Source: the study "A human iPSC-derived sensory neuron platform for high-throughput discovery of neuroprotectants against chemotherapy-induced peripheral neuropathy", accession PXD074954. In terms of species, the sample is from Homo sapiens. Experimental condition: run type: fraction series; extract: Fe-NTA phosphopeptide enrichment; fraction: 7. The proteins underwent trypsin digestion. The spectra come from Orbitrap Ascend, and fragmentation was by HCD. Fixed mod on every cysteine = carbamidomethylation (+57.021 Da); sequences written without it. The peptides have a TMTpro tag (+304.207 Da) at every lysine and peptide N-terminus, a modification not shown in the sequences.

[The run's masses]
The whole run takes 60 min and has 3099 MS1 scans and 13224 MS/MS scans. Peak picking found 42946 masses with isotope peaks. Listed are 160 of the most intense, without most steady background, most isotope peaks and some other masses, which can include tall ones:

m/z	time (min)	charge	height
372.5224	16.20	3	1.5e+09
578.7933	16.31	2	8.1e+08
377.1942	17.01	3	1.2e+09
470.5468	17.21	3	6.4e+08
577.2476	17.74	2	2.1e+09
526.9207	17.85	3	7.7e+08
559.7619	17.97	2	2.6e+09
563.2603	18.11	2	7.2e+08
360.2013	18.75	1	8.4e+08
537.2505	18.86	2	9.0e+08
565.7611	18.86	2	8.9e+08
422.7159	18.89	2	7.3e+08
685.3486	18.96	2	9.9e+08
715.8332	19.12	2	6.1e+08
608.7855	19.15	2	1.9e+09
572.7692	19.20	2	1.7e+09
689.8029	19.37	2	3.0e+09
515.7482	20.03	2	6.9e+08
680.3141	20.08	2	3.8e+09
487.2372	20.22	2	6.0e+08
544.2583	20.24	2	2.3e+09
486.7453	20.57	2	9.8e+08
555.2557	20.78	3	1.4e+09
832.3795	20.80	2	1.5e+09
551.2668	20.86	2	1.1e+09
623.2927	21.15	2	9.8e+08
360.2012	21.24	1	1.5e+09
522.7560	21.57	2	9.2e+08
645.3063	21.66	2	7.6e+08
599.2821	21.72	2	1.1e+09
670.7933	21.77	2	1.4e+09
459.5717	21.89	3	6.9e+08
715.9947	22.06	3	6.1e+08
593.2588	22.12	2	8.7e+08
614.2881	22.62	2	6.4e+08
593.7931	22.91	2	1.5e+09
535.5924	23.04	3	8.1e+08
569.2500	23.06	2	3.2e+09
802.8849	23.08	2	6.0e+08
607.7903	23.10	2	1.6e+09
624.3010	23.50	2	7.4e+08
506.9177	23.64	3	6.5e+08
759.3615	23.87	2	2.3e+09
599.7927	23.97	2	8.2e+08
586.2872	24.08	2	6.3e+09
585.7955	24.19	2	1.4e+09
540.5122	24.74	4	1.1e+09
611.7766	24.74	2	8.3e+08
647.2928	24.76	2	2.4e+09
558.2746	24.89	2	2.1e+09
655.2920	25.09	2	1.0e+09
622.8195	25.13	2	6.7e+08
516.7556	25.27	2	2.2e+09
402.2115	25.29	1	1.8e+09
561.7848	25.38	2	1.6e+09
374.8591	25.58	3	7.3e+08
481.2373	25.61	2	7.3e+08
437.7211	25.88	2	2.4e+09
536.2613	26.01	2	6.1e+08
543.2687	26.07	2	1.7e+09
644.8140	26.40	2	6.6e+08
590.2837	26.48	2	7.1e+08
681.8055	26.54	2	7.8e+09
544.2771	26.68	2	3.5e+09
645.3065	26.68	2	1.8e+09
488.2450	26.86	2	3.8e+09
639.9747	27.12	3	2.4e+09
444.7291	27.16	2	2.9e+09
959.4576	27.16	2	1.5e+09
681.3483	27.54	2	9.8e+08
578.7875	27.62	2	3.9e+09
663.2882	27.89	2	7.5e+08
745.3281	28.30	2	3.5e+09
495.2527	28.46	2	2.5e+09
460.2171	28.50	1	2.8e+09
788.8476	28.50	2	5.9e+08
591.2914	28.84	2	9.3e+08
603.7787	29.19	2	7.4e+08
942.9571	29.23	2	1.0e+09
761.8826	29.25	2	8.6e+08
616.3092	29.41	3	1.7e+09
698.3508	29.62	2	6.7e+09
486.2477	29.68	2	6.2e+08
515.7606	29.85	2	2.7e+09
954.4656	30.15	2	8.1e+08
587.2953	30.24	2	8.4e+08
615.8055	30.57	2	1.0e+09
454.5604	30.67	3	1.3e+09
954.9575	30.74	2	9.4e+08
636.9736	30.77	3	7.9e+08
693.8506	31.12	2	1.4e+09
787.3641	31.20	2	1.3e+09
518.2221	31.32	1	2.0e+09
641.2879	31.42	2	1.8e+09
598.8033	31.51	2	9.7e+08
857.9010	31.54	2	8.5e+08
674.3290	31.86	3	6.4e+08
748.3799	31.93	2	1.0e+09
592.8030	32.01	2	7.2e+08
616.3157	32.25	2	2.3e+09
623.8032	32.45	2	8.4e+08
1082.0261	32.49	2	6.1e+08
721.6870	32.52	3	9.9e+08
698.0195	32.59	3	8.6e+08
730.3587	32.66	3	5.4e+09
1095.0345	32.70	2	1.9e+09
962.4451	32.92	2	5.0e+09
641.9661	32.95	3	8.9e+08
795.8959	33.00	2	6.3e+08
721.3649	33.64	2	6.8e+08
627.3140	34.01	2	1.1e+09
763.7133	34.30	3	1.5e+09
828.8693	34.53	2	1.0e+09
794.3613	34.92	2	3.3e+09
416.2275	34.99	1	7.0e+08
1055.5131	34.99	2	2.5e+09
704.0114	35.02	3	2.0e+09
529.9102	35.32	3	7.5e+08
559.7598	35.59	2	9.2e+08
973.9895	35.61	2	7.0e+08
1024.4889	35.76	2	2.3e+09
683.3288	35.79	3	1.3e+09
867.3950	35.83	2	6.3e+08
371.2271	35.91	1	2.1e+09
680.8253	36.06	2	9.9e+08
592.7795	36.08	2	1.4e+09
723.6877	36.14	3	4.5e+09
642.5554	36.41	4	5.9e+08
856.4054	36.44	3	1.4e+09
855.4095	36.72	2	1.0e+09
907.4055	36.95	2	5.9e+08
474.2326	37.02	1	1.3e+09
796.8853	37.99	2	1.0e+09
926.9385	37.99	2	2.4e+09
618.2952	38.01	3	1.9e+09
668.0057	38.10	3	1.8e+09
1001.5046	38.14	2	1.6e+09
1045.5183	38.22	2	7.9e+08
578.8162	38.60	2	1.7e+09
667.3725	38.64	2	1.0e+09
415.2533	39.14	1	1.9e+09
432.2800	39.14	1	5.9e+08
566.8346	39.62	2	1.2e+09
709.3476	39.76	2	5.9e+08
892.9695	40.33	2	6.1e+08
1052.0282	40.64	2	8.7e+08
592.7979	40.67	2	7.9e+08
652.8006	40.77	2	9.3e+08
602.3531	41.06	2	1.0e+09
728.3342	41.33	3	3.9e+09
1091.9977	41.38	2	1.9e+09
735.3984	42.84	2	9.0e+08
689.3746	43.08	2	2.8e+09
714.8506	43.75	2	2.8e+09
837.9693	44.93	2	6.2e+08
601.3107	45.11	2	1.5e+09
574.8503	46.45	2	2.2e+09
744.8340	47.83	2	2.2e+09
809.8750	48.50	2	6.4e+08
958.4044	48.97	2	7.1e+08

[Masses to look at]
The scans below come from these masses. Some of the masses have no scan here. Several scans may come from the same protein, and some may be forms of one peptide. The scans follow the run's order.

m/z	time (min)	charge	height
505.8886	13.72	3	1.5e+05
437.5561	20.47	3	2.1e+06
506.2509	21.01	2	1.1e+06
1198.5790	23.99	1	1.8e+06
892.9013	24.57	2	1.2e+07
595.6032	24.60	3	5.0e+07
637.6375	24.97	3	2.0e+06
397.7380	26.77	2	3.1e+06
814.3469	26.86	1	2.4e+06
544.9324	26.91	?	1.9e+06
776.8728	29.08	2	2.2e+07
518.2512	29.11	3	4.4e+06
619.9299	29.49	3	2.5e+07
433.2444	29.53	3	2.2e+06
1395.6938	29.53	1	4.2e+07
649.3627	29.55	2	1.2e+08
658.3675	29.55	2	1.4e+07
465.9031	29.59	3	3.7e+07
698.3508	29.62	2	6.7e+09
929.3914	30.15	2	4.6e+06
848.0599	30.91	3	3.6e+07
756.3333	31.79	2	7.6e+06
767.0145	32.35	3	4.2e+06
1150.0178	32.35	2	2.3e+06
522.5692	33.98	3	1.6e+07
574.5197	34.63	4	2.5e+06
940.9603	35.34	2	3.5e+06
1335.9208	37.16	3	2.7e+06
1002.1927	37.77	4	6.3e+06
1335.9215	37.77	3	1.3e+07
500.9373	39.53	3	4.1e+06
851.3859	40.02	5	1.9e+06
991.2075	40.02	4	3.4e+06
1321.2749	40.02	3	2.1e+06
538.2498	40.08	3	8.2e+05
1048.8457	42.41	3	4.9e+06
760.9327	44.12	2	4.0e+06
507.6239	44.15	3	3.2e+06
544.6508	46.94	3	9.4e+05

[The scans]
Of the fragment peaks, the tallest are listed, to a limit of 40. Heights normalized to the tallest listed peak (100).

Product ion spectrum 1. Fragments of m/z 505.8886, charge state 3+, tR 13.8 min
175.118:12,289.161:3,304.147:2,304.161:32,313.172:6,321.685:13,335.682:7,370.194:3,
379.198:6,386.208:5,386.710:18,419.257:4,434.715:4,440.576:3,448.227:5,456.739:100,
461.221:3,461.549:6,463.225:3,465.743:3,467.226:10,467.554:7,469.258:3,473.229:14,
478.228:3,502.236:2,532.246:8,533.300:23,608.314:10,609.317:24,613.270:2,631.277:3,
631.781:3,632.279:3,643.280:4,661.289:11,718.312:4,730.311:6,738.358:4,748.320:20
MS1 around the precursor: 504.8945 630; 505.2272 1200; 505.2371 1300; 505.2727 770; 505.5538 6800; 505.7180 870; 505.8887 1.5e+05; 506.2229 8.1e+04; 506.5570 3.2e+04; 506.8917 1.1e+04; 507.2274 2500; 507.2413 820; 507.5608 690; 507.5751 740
Suggested sequence: NNHSES(+79.97)SSNR (good, 85%); else NNHS(+79.97)ESSSNR (speculative, 10%)
Positional isomers that this scan does not fully resolve.
Peak assignments (first sequence):
ion	m/z
y1	175.118
y2	289.161
b3²⁺	335.682
b4-H2O²⁺	370.194
b4²⁺	379.198
b1	419.257
b5-H2O²⁺	434.715
y4	463.225
p-H3PO4³⁺	473.229
b6-H3PO4²⁺	478.228
y5-H3PO4	532.246
b2	533.300
y6-H3PO4	661.289
y7-H3PO4	748.320

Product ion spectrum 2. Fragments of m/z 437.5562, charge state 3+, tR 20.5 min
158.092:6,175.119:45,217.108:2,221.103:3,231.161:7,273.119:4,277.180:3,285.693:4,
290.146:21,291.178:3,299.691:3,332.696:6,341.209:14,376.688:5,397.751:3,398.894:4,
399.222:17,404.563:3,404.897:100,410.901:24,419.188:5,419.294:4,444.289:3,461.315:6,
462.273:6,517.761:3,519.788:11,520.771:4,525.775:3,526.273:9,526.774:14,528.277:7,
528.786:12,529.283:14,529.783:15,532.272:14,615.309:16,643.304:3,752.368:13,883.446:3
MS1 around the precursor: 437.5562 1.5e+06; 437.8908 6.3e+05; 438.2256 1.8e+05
Suggested sequence: RHT(+79.97)LEDR (firm, 99%)
Peak assignments:
ion	m/z
y1-NH3	158.092
y1	175.119
b1²⁺	231.161
y2-NH3	273.119
y2	290.146
b2-NH3²⁺	291.178
b2²⁺	299.691
b3-H3PO4²⁺	341.209
y6-H3PO4²⁺	376.688
b4-H3PO4²⁺	397.751
p-H3PO4³⁺	404.897
y3	419.188
b1	461.315
b5-H3PO4²⁺	462.273
b6-H3PO4²⁺	519.788
y4	532.272
y5-H3PO4	615.309
y6-H3PO4	752.368

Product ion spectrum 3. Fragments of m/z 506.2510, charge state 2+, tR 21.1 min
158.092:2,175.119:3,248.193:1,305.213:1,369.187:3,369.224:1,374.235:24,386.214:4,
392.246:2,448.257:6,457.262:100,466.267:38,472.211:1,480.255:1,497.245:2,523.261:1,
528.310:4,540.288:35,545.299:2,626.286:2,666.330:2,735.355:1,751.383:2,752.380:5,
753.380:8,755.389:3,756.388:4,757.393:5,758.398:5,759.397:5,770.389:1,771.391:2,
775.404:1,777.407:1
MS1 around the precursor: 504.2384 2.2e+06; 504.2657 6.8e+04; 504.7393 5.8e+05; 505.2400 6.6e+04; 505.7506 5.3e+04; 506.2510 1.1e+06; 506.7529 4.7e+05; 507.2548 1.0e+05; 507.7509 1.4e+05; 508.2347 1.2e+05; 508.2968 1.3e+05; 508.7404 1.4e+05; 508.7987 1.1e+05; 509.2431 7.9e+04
Suggested sequence: S(+79.97)PGPGGR (good, 95%)
Peak assignments:
ion	m/z
y1-NH3	158.092
y1	175.119
intact tag	305.213
y4-NH3	369.187
y4	386.214
p-H3PO4²⁺	457.262
b1	472.211
p-H2O²⁺	497.245
y6-NH3	523.261
b3-H3PO4	528.310
y6	540.288
b3	626.286

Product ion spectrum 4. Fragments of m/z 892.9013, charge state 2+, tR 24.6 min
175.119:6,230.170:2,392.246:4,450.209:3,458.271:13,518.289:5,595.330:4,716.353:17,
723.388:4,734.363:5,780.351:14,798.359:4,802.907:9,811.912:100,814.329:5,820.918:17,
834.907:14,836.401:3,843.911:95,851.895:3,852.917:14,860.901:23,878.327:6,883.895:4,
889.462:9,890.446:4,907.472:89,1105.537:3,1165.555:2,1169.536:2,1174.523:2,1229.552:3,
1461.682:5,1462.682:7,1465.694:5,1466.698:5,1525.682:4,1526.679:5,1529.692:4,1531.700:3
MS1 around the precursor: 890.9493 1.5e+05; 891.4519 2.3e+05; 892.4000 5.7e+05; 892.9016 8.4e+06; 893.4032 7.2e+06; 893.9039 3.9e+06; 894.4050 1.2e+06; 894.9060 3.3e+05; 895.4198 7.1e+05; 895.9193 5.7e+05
Suggested sequence: SGS(+79.97)M(+15.99)DPSGAHPSVR (good, 95%)
Peak assignments:
ion	m/z
y1	175.119
b1	392.246
internal-PSGAH	450.209
y4	458.271
b3-H3PO4	518.289
y5	595.330
y7	723.388
b5-H3PO4	780.351
b5-CH4SO	814.329
p-H3PO4²⁺	843.911
p-CH4SO²⁺	860.901
b5	878.327
p-H2O²⁺	883.895
y9-H2O	889.462
y9-NH3	890.446
y9	907.472
y11-CH4SO	1105.537
y11	1169.536
b10-H3PO4	1229.552

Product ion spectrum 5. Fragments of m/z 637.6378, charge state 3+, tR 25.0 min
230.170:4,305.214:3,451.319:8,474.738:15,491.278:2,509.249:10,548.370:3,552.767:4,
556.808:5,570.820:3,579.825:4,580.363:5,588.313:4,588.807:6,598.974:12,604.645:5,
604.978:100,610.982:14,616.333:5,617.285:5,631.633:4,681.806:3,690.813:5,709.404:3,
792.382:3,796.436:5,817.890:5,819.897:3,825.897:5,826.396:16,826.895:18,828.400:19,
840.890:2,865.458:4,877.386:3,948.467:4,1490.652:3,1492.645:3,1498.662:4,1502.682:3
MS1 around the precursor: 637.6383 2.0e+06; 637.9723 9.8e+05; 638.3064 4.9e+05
Suggested sequence: GERGEDS(+79.97)SEEK (firm, 98%)
Peak assignments:
ion	m/z
intact tag	305.214
y1	451.319
b6²⁺	474.738
b2	491.278
b7-H3PO4²⁺	509.249
b8-H3PO4²⁺	552.767
y2	580.363
p-H3PO4³⁺	604.978
b9-H3PO4²⁺	617.285
p-H2O³⁺	631.633
b10-H3PO4²⁺	681.806
y3	709.404
y4	796.436
y5-H3PO4	865.458
b6	948.467

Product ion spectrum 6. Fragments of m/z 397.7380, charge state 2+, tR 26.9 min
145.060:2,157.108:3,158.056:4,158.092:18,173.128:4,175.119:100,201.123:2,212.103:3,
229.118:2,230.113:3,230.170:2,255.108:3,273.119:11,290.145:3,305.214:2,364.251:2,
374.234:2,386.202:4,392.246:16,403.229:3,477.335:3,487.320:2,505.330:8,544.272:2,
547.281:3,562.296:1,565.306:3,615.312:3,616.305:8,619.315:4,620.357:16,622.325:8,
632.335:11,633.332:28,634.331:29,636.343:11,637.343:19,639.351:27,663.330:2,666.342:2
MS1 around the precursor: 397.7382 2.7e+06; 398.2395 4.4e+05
Suggested sequence: no peptide assigned

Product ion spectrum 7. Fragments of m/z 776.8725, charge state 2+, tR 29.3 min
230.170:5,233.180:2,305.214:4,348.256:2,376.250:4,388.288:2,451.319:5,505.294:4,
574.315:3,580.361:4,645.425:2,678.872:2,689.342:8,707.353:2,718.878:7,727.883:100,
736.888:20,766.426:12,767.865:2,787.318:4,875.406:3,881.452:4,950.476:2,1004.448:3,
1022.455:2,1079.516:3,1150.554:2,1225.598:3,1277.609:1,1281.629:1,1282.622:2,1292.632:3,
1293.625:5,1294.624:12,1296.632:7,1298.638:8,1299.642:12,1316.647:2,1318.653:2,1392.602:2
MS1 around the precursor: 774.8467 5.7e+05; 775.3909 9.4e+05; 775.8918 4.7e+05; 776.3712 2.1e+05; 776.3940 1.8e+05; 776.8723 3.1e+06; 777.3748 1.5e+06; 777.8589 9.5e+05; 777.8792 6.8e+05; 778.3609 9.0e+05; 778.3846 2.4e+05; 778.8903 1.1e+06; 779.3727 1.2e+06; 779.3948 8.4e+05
Suggested sequence: AES(+79.97)DGEEK (firm, 99%)
Peak assignments:
ion	m/z
intact tag	305.214
a1	348.256
b1	376.250
y1	451.319
b2	505.294
b3-H3PO4	574.315
y2	580.361
b4-H3PO4	689.342
p-H3PO4²⁺	727.883
y4	766.426
p-H2O²⁺	767.865
b4	787.318
b6-H3PO4	875.406
y5	881.452
y6-H3PO4	950.476
b7-H3PO4	1004.448
y7-H3PO4	1079.516

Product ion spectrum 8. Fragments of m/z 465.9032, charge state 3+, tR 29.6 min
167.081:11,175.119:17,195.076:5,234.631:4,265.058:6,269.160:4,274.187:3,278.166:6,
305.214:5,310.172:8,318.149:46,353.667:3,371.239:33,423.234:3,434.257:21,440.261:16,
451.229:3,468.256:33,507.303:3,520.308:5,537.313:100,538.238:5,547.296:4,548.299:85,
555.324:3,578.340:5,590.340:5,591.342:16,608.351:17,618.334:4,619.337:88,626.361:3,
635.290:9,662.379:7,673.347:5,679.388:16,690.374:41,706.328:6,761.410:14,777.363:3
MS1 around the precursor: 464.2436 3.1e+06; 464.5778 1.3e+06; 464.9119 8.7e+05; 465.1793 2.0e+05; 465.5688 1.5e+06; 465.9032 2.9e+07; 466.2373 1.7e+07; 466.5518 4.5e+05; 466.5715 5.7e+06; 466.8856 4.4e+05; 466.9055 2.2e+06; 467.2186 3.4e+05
Suggested sequence: ENAAAPS(+79.97)PVR (firm, 99%)
Peak assignments:
ion	m/z
y1	175.119
internal-PS(+79.97)	265.058
y5-H3PO4²⁺	269.160
y2	274.187
intact tag	305.214
y5²⁺	318.149
y6²⁺	353.667
y3	371.239
b1	434.257
y4-H3PO4	440.261
a2	520.308
y5-H3PO4	537.313
y4	538.238
b2	548.299
a3	591.342
y6-H3PO4	608.351
b3	619.337
y5	635.290
a4	662.379
b4-NH3	673.347
y7-H3PO4	679.388
b4	690.374
y6	706.328
b5	761.410
y7	777.363

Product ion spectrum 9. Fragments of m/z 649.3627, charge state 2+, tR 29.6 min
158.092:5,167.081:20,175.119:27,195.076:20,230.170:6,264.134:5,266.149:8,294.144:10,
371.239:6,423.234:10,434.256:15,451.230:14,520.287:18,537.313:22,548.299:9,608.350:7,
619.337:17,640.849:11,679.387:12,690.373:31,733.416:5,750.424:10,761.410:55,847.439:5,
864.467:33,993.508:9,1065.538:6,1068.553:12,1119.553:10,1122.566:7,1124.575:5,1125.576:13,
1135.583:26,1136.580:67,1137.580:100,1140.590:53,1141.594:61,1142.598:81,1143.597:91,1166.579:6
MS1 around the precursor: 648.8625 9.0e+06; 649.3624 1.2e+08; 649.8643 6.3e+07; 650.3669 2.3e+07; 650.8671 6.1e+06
Relative to scan 8, the neutral mass is about 97.98 Da lighter. The peaks in common include that scan's b1, b2, b3, b4, b5, y1 and y3. Moved by the same mass: that scan's y5 to 537.313, y6 to 608.350, y7 to 679.387.
Suggested sequence: ENAAAPS(-18.01)PVR (good, 90%)
Peak assignments:
ion	m/z
y1-NH3	158.092
y1	175.119
internal-PS(-18.01)P	264.134
internal-S(-18.01)PV	266.149
y3	371.239
y4-NH3	423.234
b1	434.256
y5-NH3	520.287
y5	537.313
b2	548.299
y6	608.350
b3	619.337
p-NH3²⁺	640.849
y7	679.387
b4	690.373
a5	733.416
y8	750.424
b5	761.410
y9-NH3	847.439
y9	864.467

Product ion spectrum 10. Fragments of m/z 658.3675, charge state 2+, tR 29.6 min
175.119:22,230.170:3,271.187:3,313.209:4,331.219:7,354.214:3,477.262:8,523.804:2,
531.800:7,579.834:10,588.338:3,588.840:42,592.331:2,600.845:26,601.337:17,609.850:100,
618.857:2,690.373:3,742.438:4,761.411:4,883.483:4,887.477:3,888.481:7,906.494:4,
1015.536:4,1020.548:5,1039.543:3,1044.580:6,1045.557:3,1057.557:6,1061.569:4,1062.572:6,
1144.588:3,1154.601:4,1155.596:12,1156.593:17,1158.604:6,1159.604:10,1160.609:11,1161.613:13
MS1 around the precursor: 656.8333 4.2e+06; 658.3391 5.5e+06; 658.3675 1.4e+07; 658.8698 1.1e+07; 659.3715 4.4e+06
Against scan 9, the neutral mass is about 18.01 Da heavier. The peaks in common include scan 9's b4, b5 and y1.
Suggested sequence: ENAAAPSPVR (good, 90%)
Peak assignments:
ion	m/z
y1	175.119
y3-NH3	354.214
b3-H2O	601.337
b4	690.373
b5	761.411

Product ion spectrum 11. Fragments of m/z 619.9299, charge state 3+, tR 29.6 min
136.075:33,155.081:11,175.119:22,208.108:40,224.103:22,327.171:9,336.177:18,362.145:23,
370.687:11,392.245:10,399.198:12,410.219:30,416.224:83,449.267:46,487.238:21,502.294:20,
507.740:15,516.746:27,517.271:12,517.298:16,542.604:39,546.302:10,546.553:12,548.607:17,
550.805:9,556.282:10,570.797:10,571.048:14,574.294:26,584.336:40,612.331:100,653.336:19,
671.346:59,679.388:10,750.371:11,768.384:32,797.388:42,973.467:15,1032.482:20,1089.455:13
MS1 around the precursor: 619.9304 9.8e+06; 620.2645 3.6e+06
Suggested sequence: SGYSS(+79.97)PGS(+79.97)PGTPGSR (fair, 80%); else SGYS(+79.97)SPGS(+79.97)PGTPGSR (speculative, 15%)
Positional isomers that this scan does not fully resolve.
Peak assignments (first sequence):
ion	m/z
imm(Y)	136.075
internal-PG	155.081
y1	175.119
y7-H2O²⁺	327.171
y7²⁺	336.177
y8-H3PO4²⁺	370.687
b1	392.245
y4-NH3	399.198
y4	416.224
b2	449.267
y5	517.271
y6-H2O	556.282
y6	574.294
a3	584.336
b3	612.331
y7-H2O	653.336
y7	671.346
b5-H3PO4	768.384
y9-H3PO4	797.388
b8-H3PO4	1089.455

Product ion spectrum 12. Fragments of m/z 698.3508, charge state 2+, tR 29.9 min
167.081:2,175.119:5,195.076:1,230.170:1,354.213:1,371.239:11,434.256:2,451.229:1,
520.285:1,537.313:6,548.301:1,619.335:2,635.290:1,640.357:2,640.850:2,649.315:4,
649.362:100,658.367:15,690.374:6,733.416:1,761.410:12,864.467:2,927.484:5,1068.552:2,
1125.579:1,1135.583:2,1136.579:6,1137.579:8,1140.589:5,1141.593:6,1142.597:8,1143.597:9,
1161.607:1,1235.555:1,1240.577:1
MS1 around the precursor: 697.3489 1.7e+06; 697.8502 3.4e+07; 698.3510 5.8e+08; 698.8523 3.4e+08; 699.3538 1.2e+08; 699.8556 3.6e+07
The same neutral mass as scan 8, at another charge and at about the same time. Shared peaks include that scan's b1, b2, b3, b4, b5, y1, y3 and y5.
Suggested sequence: ENAAAPS(+79.97)PVR (firm, 99%)
Peak assignments:
ion	m/z
y1	175.119
y3-NH3	354.213
y3	371.239
b1	434.256
y5-H3PO4	537.313
b2	548.301
b3	619.335
y5	635.290
p-H3PO4²⁺	649.362
b4	690.374
a5	733.416
b5	761.410
y9-H3PO4	864.467
b7-H3PO4	927.484

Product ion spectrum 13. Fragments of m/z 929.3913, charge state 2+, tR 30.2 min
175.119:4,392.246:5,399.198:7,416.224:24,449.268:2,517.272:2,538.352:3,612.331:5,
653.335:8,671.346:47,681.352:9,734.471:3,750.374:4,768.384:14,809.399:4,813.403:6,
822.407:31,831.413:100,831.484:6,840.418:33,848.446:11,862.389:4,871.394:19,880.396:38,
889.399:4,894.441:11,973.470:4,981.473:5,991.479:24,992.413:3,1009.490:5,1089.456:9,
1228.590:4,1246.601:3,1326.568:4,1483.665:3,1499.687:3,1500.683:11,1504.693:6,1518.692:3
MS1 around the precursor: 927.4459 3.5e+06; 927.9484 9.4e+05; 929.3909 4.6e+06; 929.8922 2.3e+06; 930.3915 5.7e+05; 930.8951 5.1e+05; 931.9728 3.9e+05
Suggested sequence: SGYS(+79.97)SPGS(+79.97)PGTPGSR (good, 95%)
Peak assignments:
ion	m/z
y1	175.119
b1	392.246
y4-NH3	399.198
y4	416.224
b2	449.268
y5	517.272
b3	612.331
y7-H2O	653.335
y7	671.346
b4-H3PO4	681.352
b5-H3PO4	768.384
p-H3PO4²⁺	880.396
y10-H3PO4	894.441
y11-H3PO4	981.473
y10	992.413
b8-H3PO4	1089.456

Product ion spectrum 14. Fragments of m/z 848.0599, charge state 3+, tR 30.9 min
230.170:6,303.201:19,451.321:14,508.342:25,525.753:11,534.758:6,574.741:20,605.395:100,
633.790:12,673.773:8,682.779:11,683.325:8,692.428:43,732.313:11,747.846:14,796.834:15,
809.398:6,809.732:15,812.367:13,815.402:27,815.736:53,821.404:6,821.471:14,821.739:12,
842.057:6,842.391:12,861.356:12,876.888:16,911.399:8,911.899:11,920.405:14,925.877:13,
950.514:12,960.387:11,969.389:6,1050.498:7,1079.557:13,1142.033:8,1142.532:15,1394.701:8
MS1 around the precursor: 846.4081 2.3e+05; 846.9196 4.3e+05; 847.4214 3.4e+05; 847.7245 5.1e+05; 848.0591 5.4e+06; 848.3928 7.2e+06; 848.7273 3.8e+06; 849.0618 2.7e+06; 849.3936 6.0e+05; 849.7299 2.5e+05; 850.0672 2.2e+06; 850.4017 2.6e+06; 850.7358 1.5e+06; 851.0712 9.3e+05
Suggested sequence: S(+79.97)RSTCGDSEVEEESPGK (tentative, 60%); else SRS(+79.97)TCGDSEVEEESPGK (speculative, 25%); else SRST(+79.97)CGDSEVEEESPGK (speculative, 15%)
Positional isomers that this scan does not fully resolve.
Peak assignments (first sequence):
ion	m/z
y3²⁺	303.201
y1	451.321
y2	508.342
b7-H3PO4²⁺	525.753
b7²⁺	574.741
y3	605.395
b9-H3PO4²⁺	633.790
b9-H2O²⁺	673.773
b9²⁺	682.779
b10-H3PO4²⁺	683.325
y4	692.428
b10²⁺	732.313
b11-H3PO4²⁺	747.846
b11²⁺	796.834
b12-H3PO4²⁺	812.367
p-H3PO4³⁺	815.402
p-H3PO4³⁺ M+1	815.736
y5	821.471
p-H2O³⁺	842.057
p-NH3³⁺	842.391
b12²⁺	861.356
b13-H3PO4²⁺	876.888
b14-H3PO4²⁺	920.405
b13²⁺	925.877
y6	950.514
b14-H2O²⁺	960.387
b14²⁺	969.389
b7-H3PO4	1050.498
y7	1079.557
y10	1394.701

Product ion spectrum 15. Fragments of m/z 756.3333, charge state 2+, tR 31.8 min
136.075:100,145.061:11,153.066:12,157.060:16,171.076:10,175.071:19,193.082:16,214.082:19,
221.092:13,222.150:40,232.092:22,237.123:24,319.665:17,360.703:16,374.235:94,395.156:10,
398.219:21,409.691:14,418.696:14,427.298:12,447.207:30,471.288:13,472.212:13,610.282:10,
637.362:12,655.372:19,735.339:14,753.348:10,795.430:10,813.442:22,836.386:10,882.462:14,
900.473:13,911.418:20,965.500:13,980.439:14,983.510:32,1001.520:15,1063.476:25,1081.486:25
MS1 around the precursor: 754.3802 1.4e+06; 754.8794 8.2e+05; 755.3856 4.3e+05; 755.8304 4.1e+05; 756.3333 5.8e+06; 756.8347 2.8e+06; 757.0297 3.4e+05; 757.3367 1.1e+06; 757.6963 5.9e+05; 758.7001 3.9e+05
Suggested sequence: S(+79.97)PPSTGSTYGSS (firm, 99%)
Peak assignments:
ion	m/z
imm(Y)	136.075
internal-GS	145.061
y2-H2O	175.071
y2	193.082
internal-YG	221.092
y3-H2O	232.092
y4-H2O	395.156
b2-H3PO4	471.288
b1	472.212
b4-H3PO4	655.372
b4-H2O	735.339
b4	753.348
b6-H3PO4	813.442
b5-H2O	836.386
b7-H3PO4	900.473
b6	911.418
b7-H2O	980.439
b8-H3PO4	1001.520
b8-H2O	1081.486

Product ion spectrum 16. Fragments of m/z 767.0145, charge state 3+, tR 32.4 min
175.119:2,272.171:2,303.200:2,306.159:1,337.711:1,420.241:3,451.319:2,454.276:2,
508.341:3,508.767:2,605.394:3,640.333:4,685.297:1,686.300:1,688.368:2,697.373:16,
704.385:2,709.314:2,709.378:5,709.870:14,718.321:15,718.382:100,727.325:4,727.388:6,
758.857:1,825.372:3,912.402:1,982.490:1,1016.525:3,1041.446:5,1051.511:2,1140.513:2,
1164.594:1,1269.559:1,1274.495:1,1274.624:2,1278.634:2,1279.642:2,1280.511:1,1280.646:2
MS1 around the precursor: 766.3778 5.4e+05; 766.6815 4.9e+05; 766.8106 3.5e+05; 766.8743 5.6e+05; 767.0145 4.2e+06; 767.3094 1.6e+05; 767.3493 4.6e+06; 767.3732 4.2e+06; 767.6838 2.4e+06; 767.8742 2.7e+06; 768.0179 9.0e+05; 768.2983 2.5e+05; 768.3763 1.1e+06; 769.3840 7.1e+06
Suggested sequence: STCGDSEVEEES(+79.97)PGK (good, 90%)
Peak assignments:
ion	m/z
y3²⁺	303.200
y4-H3PO4²⁺	337.711
y1	451.319
y2	508.341
y3	605.394
b5	825.372
b6	912.402
b7	1041.446
b8	1140.513
b9	1269.559

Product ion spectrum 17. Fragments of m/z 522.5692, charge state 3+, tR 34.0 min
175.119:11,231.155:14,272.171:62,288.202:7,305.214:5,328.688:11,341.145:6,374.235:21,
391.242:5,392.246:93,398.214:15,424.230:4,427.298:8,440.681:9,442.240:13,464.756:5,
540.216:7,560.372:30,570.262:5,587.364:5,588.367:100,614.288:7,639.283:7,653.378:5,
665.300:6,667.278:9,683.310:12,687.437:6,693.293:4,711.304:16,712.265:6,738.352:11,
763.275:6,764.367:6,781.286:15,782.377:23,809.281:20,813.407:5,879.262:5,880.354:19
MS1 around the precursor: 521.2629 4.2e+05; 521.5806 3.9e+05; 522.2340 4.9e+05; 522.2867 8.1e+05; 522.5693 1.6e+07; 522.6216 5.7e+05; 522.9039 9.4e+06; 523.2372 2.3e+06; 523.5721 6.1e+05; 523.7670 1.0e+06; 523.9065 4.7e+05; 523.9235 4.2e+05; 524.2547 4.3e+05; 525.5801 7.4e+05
Suggested sequence: SPVVS(+79.97)GDTS(+79.97)PR (good, 90%); else SPVVS(+79.97)GDT(+79.97)SPR (speculative, 10%)
Positional isomers that this scan does not fully resolve.
Peak assignments (first sequence):
ion	m/z
y1	175.119
y2	272.171
intact tag	305.214
b1	392.246
y8-H3PO4²⁺	440.681
y4-H3PO4	442.240
y4	540.216
a3	560.372
b3	588.367
y6-H3PO4	614.288
b4	687.437
y6	712.265
y7-H3PO4	781.286
y7	879.262
y8-H3PO4	880.354

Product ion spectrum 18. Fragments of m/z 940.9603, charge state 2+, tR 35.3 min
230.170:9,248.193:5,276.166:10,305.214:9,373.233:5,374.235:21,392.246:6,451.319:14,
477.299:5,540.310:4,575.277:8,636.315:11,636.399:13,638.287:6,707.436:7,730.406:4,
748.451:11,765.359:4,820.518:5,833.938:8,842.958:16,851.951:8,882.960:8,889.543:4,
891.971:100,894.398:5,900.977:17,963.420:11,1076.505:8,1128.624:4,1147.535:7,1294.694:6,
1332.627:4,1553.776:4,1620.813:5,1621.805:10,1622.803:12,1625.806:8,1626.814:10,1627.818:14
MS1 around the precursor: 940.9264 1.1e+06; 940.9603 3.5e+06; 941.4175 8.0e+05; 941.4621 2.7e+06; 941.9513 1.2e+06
Suggested sequence: SEDEES(+79.97)LAGQK (firm, 99%)
Peak assignments:
ion	m/z
intact tag	305.214
b1	392.246
y1	451.319
b3	636.315
y3	636.399
y4	707.436
b4	765.359
y5	820.518
y6-H3PO4	889.543
p-H3PO4²⁺	891.971
b5	894.398
b6-H3PO4	963.420
b7-H3PO4	1076.505
b8-H3PO4	1147.535
b10-H3PO4	1332.627

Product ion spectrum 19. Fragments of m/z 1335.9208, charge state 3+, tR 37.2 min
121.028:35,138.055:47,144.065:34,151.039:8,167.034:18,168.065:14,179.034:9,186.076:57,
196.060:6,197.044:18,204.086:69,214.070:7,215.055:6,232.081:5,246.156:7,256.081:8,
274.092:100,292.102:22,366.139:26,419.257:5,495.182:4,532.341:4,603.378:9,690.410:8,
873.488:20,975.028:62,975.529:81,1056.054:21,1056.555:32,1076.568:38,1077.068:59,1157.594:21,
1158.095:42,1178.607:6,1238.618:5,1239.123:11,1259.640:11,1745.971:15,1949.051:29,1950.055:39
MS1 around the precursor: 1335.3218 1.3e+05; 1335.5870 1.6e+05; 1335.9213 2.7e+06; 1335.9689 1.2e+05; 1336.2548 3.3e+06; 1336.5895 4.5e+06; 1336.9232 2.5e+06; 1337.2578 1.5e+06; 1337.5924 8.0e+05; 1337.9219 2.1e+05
Suggested sequence: no confident match

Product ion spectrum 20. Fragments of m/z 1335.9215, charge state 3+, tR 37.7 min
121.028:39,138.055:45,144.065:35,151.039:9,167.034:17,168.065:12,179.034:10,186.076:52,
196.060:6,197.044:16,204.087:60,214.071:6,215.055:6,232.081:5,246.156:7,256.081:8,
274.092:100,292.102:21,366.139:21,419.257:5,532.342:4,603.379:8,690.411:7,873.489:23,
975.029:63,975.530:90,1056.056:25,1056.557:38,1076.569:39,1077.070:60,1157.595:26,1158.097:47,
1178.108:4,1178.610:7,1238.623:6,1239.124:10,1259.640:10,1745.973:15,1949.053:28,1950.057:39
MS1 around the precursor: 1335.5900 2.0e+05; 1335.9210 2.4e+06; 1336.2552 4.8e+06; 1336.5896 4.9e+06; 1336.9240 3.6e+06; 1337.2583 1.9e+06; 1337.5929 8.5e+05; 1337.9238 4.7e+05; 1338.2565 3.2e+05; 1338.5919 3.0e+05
Suggested sequence: no peptide assigned

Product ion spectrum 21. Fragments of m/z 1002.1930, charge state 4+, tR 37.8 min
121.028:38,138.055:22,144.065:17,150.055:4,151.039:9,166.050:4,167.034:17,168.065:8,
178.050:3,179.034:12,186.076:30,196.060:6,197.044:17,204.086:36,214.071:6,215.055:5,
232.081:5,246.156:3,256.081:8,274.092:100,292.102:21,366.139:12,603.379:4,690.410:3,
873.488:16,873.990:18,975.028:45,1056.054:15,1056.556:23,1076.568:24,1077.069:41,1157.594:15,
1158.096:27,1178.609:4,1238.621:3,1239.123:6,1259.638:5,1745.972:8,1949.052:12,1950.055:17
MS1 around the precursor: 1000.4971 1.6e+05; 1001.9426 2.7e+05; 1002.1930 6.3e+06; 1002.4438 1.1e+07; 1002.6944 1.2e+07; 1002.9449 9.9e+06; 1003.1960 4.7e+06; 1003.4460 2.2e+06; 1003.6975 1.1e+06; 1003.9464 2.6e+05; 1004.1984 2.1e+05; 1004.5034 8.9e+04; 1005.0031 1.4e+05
Suggested sequence: no peptide assigned

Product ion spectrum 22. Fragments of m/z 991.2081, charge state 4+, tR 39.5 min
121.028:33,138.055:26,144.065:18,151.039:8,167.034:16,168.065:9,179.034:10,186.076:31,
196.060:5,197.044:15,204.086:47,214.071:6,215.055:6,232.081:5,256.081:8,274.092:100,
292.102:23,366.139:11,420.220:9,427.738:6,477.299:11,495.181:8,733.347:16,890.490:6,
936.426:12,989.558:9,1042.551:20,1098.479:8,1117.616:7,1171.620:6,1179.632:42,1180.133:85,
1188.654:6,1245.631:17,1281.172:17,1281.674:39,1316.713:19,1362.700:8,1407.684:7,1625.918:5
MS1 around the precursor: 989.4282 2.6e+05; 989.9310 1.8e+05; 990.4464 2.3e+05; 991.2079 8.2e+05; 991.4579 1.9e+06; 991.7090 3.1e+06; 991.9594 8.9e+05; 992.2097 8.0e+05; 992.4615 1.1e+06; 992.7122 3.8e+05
Suggested sequence: TAPAGTSVQAQPVLPTDSASR with O-linked sugar of composition HexNAc2Hex2NeuAc3 (+1603.551 Da) (unlocalised) (good, 90%)
Peak assignments:
ion	m/z
HexNAc fragment oxonium	138.055
HexNAc fragment oxonium	144.065
HexNAc-2H2O oxonium	168.065
HexNAc-H2O oxonium	186.076
HexNAc oxonium	204.086
NeuAc-H2O oxonium	274.092
NeuAc oxonium	292.102
HexHexNAc oxonium	366.139
y4	420.220
b2	477.299
y7	733.347
b7	890.490
b8	989.558
y10	1042.551
b9	1117.616
b10-NH3	1171.620
Y0²⁺	1179.632
Y0²⁺ M+1	1180.133
b10	1188.654
Y1²⁺	1281.172
Y1²⁺ M+1	1281.674
b11	1316.713
b14	1625.918

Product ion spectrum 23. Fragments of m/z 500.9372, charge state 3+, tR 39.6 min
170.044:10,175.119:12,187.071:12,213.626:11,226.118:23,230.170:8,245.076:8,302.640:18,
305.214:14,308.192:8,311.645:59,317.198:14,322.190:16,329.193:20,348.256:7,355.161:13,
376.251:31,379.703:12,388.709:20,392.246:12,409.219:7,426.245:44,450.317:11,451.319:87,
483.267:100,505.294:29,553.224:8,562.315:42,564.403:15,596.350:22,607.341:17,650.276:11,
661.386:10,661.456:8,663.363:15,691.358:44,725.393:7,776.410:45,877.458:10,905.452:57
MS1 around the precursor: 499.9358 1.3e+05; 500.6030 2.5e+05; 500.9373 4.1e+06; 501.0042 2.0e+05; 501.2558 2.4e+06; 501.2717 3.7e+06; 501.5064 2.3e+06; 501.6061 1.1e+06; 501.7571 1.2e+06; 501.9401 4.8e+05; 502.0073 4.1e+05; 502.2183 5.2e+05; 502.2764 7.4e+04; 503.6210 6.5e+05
Suggested sequence: SVS(-18.01)TDELGPPGR (tentative, 55%); else SVST(-18.01)DELGPPGR (speculative, 30%)
Positional isomers that this scan does not fully resolve.
Peak assignments (first sequence):
ion	m/z
y1	175.119
y4²⁺	213.626
intact tag	305.214
y3	329.193
b1	392.246
y4-NH3	409.219
y4	426.245
y5	483.267
y6	596.350
b4	661.386
y7	725.393
b5	776.410
a6	877.458
b6	905.452

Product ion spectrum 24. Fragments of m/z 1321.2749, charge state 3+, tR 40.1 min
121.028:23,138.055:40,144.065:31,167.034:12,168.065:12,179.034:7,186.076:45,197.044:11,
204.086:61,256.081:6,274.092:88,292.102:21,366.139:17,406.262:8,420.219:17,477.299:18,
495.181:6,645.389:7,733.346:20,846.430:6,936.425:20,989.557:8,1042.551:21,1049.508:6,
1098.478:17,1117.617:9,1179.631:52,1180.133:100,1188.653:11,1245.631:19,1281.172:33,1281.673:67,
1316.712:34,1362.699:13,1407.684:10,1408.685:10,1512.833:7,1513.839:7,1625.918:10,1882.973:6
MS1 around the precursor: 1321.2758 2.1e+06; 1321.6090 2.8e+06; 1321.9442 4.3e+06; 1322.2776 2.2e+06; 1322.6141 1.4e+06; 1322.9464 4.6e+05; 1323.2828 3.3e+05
Suggested sequence: TAPAGTSVQAQPVLPTDSASR and O-linked sugar of composition HexNAc2Hex2NeuAc3 (+1603.551 Da), position not fixed by the fragments (good, 90%)
Peak assignments:
ion	m/z
HexNAc fragment oxonium	138.055
HexNAc fragment oxonium	144.065
HexNAc-2H2O oxonium	168.065
HexNAc-H2O oxonium	186.076
HexNAc oxonium	204.086
NeuAc-H2O oxonium	274.092
NeuAc oxonium	292.102
HexHexNAc oxonium	366.139
b1	406.262
y4	420.219
b2	477.299
b4	645.389
y7	733.346
y8	846.430
b8	989.557
y10	1042.551
b9	1117.617
Y0²⁺	1179.631
Y0²⁺ M+1	1180.133
b10	1188.653
Y1²⁺	1281.172
Y1²⁺ M+1	1281.673
b11	1316.712
b13	1512.833
b13 M+1	1513.839
b14	1625.918

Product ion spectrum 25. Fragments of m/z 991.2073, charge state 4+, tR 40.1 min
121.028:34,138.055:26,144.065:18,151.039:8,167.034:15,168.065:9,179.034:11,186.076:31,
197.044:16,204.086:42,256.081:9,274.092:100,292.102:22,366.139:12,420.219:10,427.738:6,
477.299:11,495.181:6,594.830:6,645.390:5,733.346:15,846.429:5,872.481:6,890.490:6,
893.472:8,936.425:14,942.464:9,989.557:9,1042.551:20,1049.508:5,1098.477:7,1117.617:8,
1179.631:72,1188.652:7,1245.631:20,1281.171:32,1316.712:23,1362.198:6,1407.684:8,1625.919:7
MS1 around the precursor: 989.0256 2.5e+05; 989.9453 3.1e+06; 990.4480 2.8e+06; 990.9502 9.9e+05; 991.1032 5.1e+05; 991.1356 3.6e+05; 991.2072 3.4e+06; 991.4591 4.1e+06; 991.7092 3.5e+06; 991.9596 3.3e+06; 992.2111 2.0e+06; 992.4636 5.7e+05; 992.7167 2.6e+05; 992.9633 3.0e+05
Suggested sequence: TAPAGTSVQAQPVLPTDSASR and O-linked sugar of composition HexNAc2Hex2NeuAc3 (+1603.551 Da), position not fixed by the fragments (good, 90%)
Peak assignments:
ion	m/z
HexNAc fragment oxonium	138.055
HexNAc fragment oxonium	144.065
HexNAc-2H2O oxonium	168.065
HexNAc-H2O oxonium	186.076
HexNAc oxonium	204.086
NeuAc-H2O oxonium	274.092
NeuAc oxonium	292.102
HexHexNAc oxonium	366.139
y4	420.219
b2	477.299
b4	645.390
y7	733.346
y8	846.429
b7-H2O	872.481
b7	890.490
b8	989.557
y10	1042.551
b9	1117.617
Y0²⁺	1179.631
b10	1188.652
Y1²⁺	1281.171
b11	1316.712
b14	1625.919

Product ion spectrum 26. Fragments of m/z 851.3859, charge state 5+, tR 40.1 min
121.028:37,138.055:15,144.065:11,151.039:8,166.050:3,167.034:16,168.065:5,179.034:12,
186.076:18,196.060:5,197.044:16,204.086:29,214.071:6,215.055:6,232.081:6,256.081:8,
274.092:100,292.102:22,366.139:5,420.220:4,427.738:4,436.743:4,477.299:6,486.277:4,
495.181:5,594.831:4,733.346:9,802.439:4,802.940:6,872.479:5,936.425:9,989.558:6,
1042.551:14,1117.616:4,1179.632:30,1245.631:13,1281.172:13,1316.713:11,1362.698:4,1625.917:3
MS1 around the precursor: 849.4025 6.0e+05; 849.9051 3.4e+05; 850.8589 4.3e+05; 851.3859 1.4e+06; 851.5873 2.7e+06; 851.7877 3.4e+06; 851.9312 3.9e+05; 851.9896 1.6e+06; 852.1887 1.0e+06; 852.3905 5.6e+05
Suggested sequence: no peptide assigned

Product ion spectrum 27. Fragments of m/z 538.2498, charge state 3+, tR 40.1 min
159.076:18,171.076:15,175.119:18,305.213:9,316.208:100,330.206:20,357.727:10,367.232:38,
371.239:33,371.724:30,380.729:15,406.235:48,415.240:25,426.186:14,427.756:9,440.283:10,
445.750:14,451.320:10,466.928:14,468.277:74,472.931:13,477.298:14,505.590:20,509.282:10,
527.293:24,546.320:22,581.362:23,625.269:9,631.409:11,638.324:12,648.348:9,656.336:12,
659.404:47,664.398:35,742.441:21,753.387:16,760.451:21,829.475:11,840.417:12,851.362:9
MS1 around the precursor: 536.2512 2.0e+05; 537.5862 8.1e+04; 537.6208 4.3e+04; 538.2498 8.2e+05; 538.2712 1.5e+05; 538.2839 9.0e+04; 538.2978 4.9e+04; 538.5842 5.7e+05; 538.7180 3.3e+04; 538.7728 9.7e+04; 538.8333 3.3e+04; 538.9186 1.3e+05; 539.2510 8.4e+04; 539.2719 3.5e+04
Suggested sequence: YIT(+79.97)PESS(+79.97)PVR (fair, 80%); else YIT(+79.97)PES(+79.97)SPVR (speculative, 15%)
Positional isomers that this scan does not fully resolve.
Peak assignments (first sequence):
ion	m/z
y1	175.119
intact tag	305.213
y3	371.239
y7²⁺	426.186
a1	440.283
b1	468.277
p-H3PO4³⁺	505.590
y5-H3PO4	527.293
b2	581.362
y5	625.269
y6-H3PO4	656.336
b3-H3PO4	664.398
y7-H3PO4	753.387
y7	851.362

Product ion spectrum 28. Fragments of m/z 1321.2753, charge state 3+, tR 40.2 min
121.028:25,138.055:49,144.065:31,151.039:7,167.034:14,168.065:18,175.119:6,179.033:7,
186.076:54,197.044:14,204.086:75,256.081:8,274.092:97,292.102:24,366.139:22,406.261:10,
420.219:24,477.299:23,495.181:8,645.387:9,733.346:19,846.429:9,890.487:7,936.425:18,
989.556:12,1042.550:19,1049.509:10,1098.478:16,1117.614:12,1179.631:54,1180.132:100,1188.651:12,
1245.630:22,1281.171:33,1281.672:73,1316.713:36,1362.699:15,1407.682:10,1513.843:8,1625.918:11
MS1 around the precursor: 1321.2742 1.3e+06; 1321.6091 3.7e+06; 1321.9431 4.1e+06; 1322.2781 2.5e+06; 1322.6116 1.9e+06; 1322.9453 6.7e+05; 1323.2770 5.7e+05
Suggested sequence: TAPAGTSVQAQPVLPTDSASR with O-linked sugar of composition HexNAc2Hex2NeuAc3 (+1603.551 Da); the site is not settled (good, 90%)
Peak assignments:
ion	m/z
HexNAc fragment oxonium	138.055
HexNAc fragment oxonium	144.065
HexNAc-2H2O oxonium	168.065
y1	175.119
HexNAc-H2O oxonium	186.076
HexNAc oxonium	204.086
NeuAc-H2O oxonium	274.092
NeuAc oxonium	292.102
HexHexNAc oxonium	366.139
b1	406.261
y4	420.219
b2	477.299
b4	645.387
y7	733.346
y8	846.429
b7	890.487
b8	989.556
y10	1042.550
b9	1117.614
Y0²⁺	1179.631
Y0²⁺ M+1	1180.132
b10	1188.651
Y1²⁺	1281.171
Y1²⁺ M+1	1281.672
b11	1316.713
b14	1625.918

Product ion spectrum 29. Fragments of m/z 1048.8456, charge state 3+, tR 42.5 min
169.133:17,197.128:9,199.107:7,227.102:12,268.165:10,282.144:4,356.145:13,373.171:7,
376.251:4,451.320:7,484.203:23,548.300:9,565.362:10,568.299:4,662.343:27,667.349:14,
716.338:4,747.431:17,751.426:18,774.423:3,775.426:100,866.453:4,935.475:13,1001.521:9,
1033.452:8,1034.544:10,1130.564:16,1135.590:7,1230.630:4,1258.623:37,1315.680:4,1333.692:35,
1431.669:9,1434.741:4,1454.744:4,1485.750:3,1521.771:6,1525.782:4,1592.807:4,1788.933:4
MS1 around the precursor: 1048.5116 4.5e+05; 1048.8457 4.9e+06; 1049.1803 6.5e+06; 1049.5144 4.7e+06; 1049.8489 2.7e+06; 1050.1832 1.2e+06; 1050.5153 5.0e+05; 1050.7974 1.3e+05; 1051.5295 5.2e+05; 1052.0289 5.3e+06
Suggested sequence: AGDNIPEEQPVASTPTTVS(+79.97)DGENK (firm, 99%)
Peak assignments:
ion	m/z
internal-PV-CO	169.133
internal-PV	197.128
internal-TP	199.107
internal-PE	227.102
internal-PVA	268.165
internal-PEE	356.145
b1	376.251
y1	451.320
internal-PEEQ	484.203
b3	548.300
y2	565.362
y8-H3PO4²⁺	568.299
b4	662.343
y10-H3PO4²⁺	667.349
y10²⁺	716.338
a5	747.431
y4	751.426
b5	775.426
y5	866.453
y6-H3PO4	935.475
b7	1001.521
y6	1033.452
y7-H3PO4	1034.544
b8	1130.564
y8-H3PO4	1135.590
a9	1230.630
b9	1258.623
y10-H3PO4	1333.692
y10	1431.669
y11-H3PO4	1434.741
b11	1454.744
y12-H3PO4	1521.771
b12	1525.782
y13-H3PO4	1592.807
y15-H3PO4	1788.933

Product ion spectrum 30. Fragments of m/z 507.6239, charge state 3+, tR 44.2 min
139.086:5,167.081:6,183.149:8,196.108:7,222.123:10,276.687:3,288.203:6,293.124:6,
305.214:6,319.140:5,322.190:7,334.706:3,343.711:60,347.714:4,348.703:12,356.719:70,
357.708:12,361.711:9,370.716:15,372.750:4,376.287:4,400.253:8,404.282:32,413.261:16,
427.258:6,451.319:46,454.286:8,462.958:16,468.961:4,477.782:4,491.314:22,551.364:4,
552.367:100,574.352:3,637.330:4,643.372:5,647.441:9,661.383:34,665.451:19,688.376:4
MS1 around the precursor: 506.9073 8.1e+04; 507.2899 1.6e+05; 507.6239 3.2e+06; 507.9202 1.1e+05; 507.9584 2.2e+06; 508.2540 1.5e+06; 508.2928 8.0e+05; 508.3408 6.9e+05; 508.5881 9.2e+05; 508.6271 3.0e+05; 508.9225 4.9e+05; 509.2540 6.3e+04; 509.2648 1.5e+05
Suggested sequence: VSTS(+79.97)PLTK (fair, 75%); else VST(+79.97)SPLTK (speculative, 20%)
Positional isomers that this scan does not fully resolve.
Peak assignments (first sequence):
ion	m/z
y2²⁺	276.687
intact tag	305.214
y4-H2O²⁺	372.750
a1	376.287
b1	404.282
y1	451.319
b2	491.314
y2	552.367
b3-H2O	574.352
y3-H2O	647.441
b4-H3PO4	661.383
y3	665.451

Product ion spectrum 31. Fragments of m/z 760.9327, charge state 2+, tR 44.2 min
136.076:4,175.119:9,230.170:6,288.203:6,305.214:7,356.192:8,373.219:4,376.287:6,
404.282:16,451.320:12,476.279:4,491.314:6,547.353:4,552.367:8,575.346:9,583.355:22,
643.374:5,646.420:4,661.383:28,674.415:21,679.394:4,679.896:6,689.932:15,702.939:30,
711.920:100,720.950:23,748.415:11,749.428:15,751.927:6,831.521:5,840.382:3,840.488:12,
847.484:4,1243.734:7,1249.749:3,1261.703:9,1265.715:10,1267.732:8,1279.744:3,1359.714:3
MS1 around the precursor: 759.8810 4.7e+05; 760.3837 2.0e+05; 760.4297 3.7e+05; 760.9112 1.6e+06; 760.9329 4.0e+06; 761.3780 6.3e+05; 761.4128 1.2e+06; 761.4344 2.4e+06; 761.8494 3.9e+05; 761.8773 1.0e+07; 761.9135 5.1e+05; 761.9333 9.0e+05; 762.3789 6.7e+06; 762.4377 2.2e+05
Suggested sequence: VSTS(+79.97)PLTK (good, 90%); else VSTSPLT(+79.97)K (speculative, 5%)
Positional isomers that this scan does not fully resolve.
Peak assignments (first sequence):
ion	m/z
intact tag	305.214
a1	376.287
b1	404.282
y1	451.320
b2	491.314
y2	552.367
b4-H3PO4	661.383
p-H2O²⁺	751.927
y5-H3PO4	831.521

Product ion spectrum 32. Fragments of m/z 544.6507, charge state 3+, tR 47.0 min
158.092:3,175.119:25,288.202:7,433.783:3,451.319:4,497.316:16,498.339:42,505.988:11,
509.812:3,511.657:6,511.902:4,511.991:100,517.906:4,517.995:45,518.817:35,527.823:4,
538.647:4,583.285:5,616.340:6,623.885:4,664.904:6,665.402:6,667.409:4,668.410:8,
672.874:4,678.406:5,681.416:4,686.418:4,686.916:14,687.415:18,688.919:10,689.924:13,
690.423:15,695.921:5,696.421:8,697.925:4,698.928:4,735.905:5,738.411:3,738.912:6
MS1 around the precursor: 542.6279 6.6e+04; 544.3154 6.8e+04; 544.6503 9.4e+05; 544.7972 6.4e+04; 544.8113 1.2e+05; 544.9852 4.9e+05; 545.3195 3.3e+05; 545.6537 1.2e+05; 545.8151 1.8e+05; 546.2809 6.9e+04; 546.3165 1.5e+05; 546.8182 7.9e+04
Suggested sequence: KETS(+79.97)PLLR (good, 95%)
Peak assignments:
ion	m/z
y1-NH3	158.092
y1	175.119
y2	288.202
b2²⁺	433.783
y4	498.339
p-H3PO4³⁺	511.991
b4-H3PO4²⁺	518.817
p-H2O³⁺	538.647
b6-H3PO4²⁺	623.885
y6-H3PO4	668.410
b6²⁺	672.874

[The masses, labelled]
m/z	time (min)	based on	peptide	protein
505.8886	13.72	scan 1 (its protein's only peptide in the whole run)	NNHSES(+79.97)SSNR (site uncertain)	FLRT3 (rests on one peptide)
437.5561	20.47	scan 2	RHT(+79.97)LEDR	BRD1
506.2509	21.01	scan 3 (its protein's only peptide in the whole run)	S(+79.97)PGPGGR	ADRA2C (rests on one peptide)
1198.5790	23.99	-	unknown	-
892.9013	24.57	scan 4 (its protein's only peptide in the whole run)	SGS(+79.97)M(+15.99)DPSGAHPSVR	KHDRBS1 (rests on one peptide)
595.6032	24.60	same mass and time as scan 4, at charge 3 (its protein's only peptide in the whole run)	SGS(+79.97)M(+15.99)DPSGAHPSVR	KHDRBS1 (rests on one peptide)
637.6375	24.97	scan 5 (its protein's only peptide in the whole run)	GERGEDS(+79.97)SEEK	CHGB (rests on one peptide)
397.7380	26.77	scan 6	unknown	-
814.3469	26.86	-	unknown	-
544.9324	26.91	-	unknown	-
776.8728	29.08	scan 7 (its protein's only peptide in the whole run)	AES(+79.97)DGEEK	UTP20 (rests on one peptide)
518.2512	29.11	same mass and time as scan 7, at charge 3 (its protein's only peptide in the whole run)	AES(+79.97)DGEEK	UTP20 (rests on one peptide)
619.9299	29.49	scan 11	SGYSS(+79.97)PGS(+79.97)PGTPGSR (site uncertain)	MAPT
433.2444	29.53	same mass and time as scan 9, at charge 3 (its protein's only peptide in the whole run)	ENAAAPS(-18.01)PVR	PALM (rests on one peptide)
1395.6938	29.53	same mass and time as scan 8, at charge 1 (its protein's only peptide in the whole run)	ENAAAPS(+79.97)PVR	PALM (rests on one peptide)
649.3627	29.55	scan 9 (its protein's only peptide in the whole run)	ENAAAPS(-18.01)PVR	PALM (rests on one peptide)
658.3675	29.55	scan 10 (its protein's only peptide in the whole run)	ENAAAPSPVR	PALM (rests on one peptide)
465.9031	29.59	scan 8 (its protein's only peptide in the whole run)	ENAAAPS(+79.97)PVR	PALM (rests on one peptide)
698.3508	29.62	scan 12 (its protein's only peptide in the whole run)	ENAAAPS(+79.97)PVR	PALM (rests on one peptide)
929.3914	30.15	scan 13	SGYS(+79.97)SPGS(+79.97)PGTPGSR	MAPT
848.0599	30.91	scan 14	S(+79.97)RSTCGDSEVEEESPGK (site uncertain)	BRD1
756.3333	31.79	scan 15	S(+79.97)PPSTGSTYGSS	THRAP3
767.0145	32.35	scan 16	STCGDSEVEEES(+79.97)PGK	BRD1
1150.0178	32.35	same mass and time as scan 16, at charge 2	STCGDSEVEEES(+79.97)PGK	BRD1
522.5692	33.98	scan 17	SPVVS(+79.97)GDTS(+79.97)PR (site uncertain)	MAPT
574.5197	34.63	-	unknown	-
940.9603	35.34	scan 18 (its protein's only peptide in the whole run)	SEDEES(+79.97)LAGQK	MCRS1 (rests on one peptide)
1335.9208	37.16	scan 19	unknown	-
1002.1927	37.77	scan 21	unknown	-
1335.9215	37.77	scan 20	unknown	-
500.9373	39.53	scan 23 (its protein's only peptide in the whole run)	SVS(-18.01)TDELGPPGR (site uncertain)	PLPPR3 (rests on one peptide)
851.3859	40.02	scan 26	unknown	-
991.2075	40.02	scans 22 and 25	TAPAGTSVQAQPVLPTDSASR plus O-linked sugar of composition HexNAc2Hex2NeuAc3 (+1603.551 Da), site not determined	BCAN
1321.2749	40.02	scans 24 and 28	TAPAGTSVQAQPVLPTDSASR + O-linked sugar of composition HexNAc2Hex2NeuAc3 (+1603.551 Da) (site open)	BCAN
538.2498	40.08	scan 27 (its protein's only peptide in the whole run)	YIT(+79.97)PESS(+79.97)PVR (site uncertain)	TBC1D16 (rests on one peptide)
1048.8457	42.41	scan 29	AGDNIPEEQPVASTPTTVS(+79.97)DGENK	TMX2
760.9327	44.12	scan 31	VSTS(+79.97)PLTK (site uncertain)	TMX2
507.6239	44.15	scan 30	VSTS(+79.97)PLTK (site uncertain)	TMX2
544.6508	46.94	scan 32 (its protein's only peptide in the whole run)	KETS(+79.97)PLLR	SAV1 (rests on one peptide)

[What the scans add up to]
- Scans 2, 14 and 16: 3 peptides of Bromodomain-containing protein 1 (BRD1, O95696). These scans cover residues 801-817 and 883-889 of its 1058 residues.
- Scans 11, 13 and 17: 2 peptides of Microtubule-associated protein tau (MAPT, P10636). These scans cover residues 512-526 and 713-723 of its 758 residues.
- Scans 29, 30 and 31: 2 peptides of Thioredoxin-related transmembrane protein 2 (TMX2, Q9Y320). These scans cover residues 208-215 and 270-293 of its 296 residues.